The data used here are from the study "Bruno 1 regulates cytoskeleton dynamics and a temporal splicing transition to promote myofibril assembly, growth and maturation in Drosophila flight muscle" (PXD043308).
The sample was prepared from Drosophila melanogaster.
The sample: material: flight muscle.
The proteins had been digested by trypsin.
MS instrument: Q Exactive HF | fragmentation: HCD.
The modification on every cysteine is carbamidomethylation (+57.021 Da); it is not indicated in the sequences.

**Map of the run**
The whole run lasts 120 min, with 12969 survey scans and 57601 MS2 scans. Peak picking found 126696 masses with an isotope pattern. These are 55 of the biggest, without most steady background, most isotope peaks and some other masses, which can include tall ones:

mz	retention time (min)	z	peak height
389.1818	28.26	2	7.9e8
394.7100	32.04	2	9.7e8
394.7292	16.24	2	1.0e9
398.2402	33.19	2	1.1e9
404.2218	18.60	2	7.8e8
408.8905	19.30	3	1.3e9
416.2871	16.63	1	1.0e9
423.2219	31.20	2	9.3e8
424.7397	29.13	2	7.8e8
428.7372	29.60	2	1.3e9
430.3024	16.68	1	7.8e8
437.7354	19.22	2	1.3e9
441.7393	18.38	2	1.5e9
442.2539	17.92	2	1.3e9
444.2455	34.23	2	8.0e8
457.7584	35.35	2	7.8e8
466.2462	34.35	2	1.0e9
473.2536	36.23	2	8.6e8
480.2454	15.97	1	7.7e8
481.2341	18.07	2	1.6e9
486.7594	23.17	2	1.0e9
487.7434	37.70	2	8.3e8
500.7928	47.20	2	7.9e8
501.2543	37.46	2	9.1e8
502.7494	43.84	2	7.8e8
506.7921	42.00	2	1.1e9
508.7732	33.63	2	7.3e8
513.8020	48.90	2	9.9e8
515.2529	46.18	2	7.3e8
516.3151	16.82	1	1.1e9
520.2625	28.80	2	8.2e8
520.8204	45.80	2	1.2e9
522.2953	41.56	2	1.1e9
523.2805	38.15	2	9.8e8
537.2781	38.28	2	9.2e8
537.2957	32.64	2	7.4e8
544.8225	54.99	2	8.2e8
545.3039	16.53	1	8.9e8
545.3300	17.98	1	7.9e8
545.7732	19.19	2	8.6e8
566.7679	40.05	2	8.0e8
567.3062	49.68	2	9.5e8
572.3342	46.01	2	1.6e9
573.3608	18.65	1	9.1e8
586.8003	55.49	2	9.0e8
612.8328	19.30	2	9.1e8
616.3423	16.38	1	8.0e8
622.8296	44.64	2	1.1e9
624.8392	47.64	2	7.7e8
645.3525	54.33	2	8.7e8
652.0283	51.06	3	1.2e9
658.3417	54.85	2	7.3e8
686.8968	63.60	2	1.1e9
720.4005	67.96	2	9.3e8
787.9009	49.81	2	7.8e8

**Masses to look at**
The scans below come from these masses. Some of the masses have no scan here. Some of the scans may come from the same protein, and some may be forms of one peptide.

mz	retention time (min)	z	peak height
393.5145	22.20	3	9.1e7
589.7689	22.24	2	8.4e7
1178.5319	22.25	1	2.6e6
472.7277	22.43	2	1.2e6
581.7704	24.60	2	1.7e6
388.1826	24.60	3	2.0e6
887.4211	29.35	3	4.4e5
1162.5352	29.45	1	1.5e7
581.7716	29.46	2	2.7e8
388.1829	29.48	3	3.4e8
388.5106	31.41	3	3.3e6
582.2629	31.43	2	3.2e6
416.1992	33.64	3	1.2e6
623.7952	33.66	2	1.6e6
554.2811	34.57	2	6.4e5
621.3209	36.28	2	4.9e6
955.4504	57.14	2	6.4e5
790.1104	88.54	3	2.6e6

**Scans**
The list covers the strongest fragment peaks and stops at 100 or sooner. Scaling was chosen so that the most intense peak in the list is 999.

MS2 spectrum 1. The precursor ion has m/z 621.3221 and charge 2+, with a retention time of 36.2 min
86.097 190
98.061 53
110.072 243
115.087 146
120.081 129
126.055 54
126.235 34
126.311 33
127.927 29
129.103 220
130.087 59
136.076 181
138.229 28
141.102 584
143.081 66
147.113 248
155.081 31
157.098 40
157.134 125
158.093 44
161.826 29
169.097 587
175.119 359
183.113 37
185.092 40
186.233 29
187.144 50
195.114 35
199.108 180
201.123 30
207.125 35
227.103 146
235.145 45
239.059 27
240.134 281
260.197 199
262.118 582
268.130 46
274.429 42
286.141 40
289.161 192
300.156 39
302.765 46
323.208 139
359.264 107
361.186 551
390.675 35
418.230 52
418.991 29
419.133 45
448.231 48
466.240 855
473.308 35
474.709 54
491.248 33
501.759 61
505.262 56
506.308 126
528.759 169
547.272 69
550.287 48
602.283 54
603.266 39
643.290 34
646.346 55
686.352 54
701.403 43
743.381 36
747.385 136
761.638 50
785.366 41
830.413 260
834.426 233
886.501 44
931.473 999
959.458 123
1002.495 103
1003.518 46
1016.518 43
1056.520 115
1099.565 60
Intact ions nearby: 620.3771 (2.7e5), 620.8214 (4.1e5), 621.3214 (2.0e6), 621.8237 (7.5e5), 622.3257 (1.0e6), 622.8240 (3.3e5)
Explained peaks:
147.11,y1
418.23,y4
547.27,y5
646.35,y6
747.39,y7
834.43,y8
931.47,y9
466.24,y9(2+)
501.76,y10(2+)
1099.57,y11
550.29,y11(2+)
143.08,b2
240.13,b3
129.10,y1-H2O
130.09,y1-NH3
201.12,y2-NH3
115.09,a2
268.13,int(PST-H2O)
286.14,int(PST)
643.29,int(PSTVEE)
Best match: AAPAPSTVEEAAK - high, 99%

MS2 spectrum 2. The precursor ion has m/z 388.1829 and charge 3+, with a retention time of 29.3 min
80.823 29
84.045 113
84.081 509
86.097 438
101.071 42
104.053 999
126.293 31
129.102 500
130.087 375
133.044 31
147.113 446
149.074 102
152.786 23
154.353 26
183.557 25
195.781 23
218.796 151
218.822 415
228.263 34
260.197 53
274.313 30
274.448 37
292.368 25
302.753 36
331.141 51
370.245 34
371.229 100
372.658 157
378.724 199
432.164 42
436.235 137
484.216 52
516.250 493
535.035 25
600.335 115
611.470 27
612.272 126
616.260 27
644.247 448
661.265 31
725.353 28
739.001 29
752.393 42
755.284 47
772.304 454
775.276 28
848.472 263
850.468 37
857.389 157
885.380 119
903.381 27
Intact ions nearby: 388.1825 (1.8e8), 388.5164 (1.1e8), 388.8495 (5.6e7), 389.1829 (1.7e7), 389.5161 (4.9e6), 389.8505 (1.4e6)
Explained peaks:
147.11,y1
260.20,y2
600.34,y5
378.72,y6(2+)
436.24,y7(2+)
516.25,y8(2+)
129.10,y1-H2O
130.09,y1-NH3
370.25,y3-H2O
371.23,y3-NH3
432.16,int(CDR)
484.22,int(DRPD)
84.05,Imm-Q-NH3
84.08,Imm-K-NH3
86.10,Imm-L/I
101.07,Imm-Q
104.05,Imm-M
133.04,Imm-C(cam)
Best match: MCDRPDQLK - high, 99%

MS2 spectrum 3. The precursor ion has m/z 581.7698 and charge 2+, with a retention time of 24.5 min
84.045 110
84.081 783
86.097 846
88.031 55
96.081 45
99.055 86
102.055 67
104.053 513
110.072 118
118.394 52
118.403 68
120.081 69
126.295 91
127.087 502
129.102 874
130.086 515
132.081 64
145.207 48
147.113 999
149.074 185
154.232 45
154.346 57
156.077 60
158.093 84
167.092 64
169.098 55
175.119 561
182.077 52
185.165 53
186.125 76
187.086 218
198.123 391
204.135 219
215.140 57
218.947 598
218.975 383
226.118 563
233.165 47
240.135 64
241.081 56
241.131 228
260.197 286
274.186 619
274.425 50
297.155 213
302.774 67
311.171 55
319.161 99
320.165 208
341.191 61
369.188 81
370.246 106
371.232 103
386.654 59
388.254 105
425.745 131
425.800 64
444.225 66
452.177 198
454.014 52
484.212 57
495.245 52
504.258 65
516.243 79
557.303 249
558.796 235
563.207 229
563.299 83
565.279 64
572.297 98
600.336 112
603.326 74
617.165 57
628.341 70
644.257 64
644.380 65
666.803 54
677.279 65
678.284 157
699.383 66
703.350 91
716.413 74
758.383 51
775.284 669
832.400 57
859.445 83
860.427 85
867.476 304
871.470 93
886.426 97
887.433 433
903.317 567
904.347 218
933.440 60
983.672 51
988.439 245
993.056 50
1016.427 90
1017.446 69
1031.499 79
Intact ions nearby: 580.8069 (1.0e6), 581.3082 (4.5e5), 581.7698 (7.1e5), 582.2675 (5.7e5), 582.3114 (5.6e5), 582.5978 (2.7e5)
Same neutral mass as scan 2, in a different charge state, but 5 min earlier. The peaks in common include scan 2's y1, y2, y5 and y8(2+).
Explained peaks:
147.11,y1
260.20,y2
388.25,y3
600.34,y5
871.47,y7
1031.50,y8
516.24,y8(2+)
563.21,b4
775.28,b6
452.18,b7(2+)
1016.43,b8
129.10,y1-H2O
130.09,y1-NH3
370.25,y3-H2O
371.23,y3-NH3
988.44,a8
369.19,int(DRP)
484.21,int(DRPD)
84.05,Imm-Q-NH3
84.08,Imm-K-NH3
86.10,Imm-L/I
104.05,Imm-M
Best match: MCDRPDQLK - high, 98%

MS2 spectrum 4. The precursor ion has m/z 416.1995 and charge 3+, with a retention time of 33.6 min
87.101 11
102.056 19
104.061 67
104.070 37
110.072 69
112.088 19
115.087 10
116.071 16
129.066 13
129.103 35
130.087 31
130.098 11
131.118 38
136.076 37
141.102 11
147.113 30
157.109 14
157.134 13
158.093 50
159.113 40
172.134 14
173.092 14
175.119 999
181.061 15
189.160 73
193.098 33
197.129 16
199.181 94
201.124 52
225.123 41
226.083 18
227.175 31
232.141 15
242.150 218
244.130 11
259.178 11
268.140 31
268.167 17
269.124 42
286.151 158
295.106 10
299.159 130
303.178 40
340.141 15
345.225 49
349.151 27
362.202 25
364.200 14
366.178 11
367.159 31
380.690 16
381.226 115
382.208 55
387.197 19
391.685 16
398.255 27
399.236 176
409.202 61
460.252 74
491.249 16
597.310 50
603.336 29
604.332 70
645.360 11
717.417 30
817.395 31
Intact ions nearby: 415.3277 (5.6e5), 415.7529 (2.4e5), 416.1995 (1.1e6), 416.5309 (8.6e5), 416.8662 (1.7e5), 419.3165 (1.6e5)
Explained peaks:
175.12,y1
232.14,y2
345.23,y3
460.25,y4
597.31,y5
299.16,y5(2+)
380.69,y6(2+)
817.40,y7
409.20,y7(2+)
157.11,y1-H2O
158.09,y1-NH3
226.08,b2-H2O
102.06,a1
244.13,int(SVG)
366.18,int(HDI)
110.07,Imm-H
112.09,Imm-R-NH3
136.08,Imm-Y
Best match: ENSVGYHDIGR - high, 99%

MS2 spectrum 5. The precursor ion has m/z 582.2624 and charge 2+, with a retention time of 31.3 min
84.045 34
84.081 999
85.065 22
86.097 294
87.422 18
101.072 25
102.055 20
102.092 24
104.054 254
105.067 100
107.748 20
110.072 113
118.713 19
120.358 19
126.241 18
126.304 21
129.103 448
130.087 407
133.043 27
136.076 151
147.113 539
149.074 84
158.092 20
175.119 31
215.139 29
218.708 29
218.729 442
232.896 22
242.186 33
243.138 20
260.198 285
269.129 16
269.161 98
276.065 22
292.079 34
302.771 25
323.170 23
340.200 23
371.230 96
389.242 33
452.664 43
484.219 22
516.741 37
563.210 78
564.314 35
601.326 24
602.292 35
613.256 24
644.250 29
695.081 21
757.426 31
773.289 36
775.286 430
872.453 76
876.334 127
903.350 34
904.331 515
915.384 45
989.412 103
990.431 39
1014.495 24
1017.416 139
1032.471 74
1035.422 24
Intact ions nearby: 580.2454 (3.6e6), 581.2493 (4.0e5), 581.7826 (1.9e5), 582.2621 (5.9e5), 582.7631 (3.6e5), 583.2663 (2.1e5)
Against scan 2, this peptide measures about 0.98 Da heavier. The peaks in common include scan 2's y1 and y2. Shifted by that mass, divided by the ion's charge: that scan's y5 to 601.33, y8(2+) to 516.74.
Explained peaks:
147.11,y1
260.20,y2
389.24,y3
601.33,y5
757.43,y6
872.45,y7
1032.47,y8
516.74,y8(2+)
292.08,b2
563.21,b4
775.29,b6
904.33,b7
452.66,b7(2+)
1017.42,b8
129.10,y1-H2O
130.09,y1-NH3
242.19,y2-H2O
371.23,y3-H2O
876.33,a7
276.07,int(CD)
484.22,int(DRPD)
84.08,Imm-K-NH3
86.10,Imm-L/I
104.05,Imm-M
133.04,Imm-C(cam)
Best match: MCDRPDQ[Deamidated]LK - high, 99%

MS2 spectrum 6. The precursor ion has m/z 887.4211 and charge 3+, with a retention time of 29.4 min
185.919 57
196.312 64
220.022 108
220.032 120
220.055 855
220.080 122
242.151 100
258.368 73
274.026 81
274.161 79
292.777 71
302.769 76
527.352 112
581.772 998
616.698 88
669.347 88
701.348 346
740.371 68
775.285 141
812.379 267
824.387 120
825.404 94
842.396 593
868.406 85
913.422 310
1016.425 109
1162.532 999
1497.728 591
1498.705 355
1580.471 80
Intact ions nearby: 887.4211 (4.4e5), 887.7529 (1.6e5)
Explained peaks: no assignments
Best match: unknown

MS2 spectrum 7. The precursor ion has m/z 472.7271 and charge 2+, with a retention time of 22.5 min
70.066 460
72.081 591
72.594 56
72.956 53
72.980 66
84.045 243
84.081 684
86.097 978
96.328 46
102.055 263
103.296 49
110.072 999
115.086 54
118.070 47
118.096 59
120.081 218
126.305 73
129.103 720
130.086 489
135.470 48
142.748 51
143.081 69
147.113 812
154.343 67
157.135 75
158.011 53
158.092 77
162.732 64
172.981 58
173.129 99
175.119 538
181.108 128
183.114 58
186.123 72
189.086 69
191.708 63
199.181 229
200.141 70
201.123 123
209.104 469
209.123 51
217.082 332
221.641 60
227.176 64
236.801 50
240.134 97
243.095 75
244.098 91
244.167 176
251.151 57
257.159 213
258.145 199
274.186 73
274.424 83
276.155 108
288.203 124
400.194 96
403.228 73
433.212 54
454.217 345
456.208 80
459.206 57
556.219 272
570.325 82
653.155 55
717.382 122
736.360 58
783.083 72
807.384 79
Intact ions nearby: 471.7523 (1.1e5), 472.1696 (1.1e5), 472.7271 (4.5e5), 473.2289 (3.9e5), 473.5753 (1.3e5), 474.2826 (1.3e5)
Explained peaks:
147.11,y1
276.16,y2
736.36,y6
209.10,b2
556.22,b5
129.10,y1-H2O
130.09,y1-NH3
258.15,y2-H2O
181.11,a2
459.21,int(TDIE)
84.05,Imm-E-H2O
84.08,Imm-K-NH3
86.10,Imm-L/I
102.06,Imm-E
110.07,Imm-H
Best match: HAMTDIEK - high, 98%

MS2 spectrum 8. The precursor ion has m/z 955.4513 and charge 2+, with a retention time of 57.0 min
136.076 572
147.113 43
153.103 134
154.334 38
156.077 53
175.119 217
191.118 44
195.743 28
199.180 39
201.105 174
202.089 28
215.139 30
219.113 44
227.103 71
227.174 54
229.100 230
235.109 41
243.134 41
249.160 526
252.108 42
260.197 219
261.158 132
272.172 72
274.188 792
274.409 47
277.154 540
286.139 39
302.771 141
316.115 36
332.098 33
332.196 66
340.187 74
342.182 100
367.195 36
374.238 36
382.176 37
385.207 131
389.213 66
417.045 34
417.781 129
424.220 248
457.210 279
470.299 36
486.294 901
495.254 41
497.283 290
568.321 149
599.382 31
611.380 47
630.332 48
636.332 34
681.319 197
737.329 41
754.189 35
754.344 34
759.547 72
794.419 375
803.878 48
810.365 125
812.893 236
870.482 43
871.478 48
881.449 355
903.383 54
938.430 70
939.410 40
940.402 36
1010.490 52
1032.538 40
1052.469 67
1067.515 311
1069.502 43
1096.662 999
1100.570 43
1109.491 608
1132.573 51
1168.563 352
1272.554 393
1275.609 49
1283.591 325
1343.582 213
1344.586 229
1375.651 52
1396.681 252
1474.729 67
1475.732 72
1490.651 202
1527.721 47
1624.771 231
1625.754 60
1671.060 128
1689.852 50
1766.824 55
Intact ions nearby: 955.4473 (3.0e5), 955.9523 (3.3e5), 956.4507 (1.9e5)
Explained peaks:
175.12,y1
272.17,y2
497.28,y4
568.32,y5
794.42,y7
881.45,y8
1010.49,y9
1067.52,y10
1168.56,y11
1283.59,y12
1396.68,y13
1527.72,y14
1624.77,y15
812.89,y15(2+)
286.14,b3
803.88,y15-H2O(2+)
457.21,int(PMLD)
Best match: DGIPMLDTGESPEAPQPR - high, 99%

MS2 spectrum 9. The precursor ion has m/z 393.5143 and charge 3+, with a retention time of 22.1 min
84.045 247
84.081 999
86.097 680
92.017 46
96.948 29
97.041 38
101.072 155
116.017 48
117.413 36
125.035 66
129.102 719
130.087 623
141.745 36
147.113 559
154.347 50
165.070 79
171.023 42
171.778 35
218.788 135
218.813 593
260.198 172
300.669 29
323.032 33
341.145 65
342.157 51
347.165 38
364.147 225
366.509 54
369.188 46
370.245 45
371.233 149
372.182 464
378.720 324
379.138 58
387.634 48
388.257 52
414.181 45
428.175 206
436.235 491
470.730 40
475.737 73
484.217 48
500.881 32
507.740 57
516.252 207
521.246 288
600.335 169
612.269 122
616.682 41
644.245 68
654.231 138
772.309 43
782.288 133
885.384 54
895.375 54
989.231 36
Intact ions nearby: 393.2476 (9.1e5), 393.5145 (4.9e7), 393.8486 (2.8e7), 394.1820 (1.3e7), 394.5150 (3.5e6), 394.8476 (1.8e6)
Compared with scan 2, this peptide measures about 15.99 Da heavier. Shared peaks include that scan's y1, y2, y5, y6(2+), y7(2+) and y8(2+).
Explained peaks:
147.11,y1
260.20,y2
388.26,y3
600.34,y5
300.67,y5(2+)
378.72,y6(2+)
436.24,y7(2+)
516.25,y8(2+)
129.10,y1-H2O
130.09,y1-NH3
370.25,y3-H2O
371.23,y3-NH3
507.74,y8-NH3(2+)
387.63,b6-NH3(2+)
372.18,precursor-CH4SO(3+)
341.15,int(PDQ)
369.19,int(DRP)
484.22,int(DRPD)
84.05,Imm-Q-NH3
84.08,Imm-K-NH3
86.10,Imm-L/I
101.07,Imm-Q
Best match: M[Oxidation]CDRPDQLK - high, 99%

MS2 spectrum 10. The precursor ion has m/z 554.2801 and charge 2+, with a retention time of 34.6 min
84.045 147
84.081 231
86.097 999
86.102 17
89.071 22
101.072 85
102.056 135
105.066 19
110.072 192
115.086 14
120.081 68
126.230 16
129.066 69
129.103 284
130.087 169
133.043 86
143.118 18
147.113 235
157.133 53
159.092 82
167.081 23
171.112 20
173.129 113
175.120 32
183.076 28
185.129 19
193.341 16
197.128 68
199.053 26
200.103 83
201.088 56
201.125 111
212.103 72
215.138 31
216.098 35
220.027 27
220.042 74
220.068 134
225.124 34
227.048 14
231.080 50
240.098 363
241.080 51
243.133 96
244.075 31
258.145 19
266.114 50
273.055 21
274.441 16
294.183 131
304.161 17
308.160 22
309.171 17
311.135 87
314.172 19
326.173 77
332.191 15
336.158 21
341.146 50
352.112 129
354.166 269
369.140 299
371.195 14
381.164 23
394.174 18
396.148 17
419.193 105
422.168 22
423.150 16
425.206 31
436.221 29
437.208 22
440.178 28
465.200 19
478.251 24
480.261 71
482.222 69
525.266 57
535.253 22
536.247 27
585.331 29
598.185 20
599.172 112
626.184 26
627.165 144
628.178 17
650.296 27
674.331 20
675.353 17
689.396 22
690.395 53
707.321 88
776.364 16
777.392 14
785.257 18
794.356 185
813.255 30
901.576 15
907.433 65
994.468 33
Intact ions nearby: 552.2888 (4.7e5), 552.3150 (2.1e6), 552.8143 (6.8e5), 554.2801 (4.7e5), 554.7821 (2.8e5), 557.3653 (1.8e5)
Explained peaks:
147.11,y1
478.25,y4
650.30,y6
707.32,y7
354.17,y7(2+)
794.36,y8
907.43,y9
994.47,y10
201.13,b2
129.10,y1-H2O
130.09,y1-NH3
258.15,y2-H2O
173.13,a2
84.05,Imm-E-H2O
84.08,Imm-K-NH3
86.10,Imm-L/I
102.06,Imm-E
Best match: LSLSGGDTTEK - high, 99%

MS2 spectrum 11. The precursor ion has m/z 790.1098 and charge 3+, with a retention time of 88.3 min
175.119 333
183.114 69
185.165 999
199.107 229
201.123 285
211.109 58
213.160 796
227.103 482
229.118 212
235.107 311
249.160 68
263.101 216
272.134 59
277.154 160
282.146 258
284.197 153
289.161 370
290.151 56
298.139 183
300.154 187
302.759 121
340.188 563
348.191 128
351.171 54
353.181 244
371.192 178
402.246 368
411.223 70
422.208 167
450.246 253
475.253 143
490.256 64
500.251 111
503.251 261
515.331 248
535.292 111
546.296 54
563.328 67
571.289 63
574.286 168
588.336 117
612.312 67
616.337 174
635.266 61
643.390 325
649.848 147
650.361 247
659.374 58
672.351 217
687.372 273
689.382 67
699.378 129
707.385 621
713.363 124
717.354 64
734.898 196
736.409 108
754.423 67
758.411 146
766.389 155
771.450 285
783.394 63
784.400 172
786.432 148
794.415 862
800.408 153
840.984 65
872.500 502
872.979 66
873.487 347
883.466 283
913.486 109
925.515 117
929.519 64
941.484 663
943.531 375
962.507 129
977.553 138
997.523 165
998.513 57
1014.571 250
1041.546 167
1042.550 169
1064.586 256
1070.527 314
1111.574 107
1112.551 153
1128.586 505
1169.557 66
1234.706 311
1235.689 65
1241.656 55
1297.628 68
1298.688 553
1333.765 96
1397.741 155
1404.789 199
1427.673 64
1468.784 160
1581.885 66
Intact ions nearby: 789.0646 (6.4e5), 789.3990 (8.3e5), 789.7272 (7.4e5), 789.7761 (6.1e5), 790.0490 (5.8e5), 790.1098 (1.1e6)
Explained peaks: no assignments
Best match: not identified
Several fragments fit a peptide of similar m/z: DFVLHTAVNDGQEFSGSIFQR/3 at m/z 789.72, with y1 175.12, b2 263.10, y3 450.25, b4 475.25, y4 563.33, b5 612.31, y5 650.36, y6 707.39, b6 713.36, b7 784.40, y7 794.42, b8 883.47, y8 941.48, y9 1070.53, b11 1169.56

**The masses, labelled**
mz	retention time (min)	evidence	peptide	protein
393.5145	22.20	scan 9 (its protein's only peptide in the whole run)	M[Oxidation]CDRPDQLK	Mlc1 (rests on one peptide)
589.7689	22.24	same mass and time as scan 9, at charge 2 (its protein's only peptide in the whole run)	M[Oxidation]CDRPDQLK	Mlc1 (rests on one peptide)
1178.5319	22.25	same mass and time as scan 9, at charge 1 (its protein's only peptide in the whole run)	M[Oxidation]CDRPDQLK	Mlc1 (rests on one peptide)
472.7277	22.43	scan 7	HAMTDIEK	Ndf
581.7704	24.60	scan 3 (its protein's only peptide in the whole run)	MCDRPDQLK	Mlc1 (rests on one peptide)
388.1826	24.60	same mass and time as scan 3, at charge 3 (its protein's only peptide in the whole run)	MCDRPDQLK	Mlc1 (rests on one peptide)
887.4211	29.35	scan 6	unknown	-
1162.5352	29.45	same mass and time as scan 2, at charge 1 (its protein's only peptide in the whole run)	MCDRPDQLK	Mlc1 (rests on one peptide)
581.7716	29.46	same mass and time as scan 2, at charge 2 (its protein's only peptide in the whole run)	MCDRPDQLK	Mlc1 (rests on one peptide)
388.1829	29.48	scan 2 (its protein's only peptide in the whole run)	MCDRPDQLK	Mlc1 (rests on one peptide)
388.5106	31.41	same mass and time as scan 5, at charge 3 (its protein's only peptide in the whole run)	MCDRPDQ[Deamidated]LK	Mlc1 (rests on one peptide)
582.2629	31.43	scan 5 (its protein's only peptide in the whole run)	MCDRPDQ[Deamidated]LK	Mlc1 (rests on one peptide)
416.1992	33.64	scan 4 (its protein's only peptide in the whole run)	ENSVGYHDIGR	CG8399 (rests on one peptide)
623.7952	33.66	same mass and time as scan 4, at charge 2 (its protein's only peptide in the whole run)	ENSVGYHDIGR	CG8399 (rests on one peptide)
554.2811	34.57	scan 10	LSLSGGDTTEK	Ndf
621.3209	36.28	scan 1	AAPAPSTVEEAAK	Akap200
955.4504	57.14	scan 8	DGIPMLDTGESPEAPQPR	Vha100-1
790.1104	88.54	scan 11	unknown	-

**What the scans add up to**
- Scans 7 and 10: 2 peptides of Cytokine-like nuclear factor N-PAC (Ndf, Q8T079). These scans cover residues 7-17 and 97-104 of its 602 residues.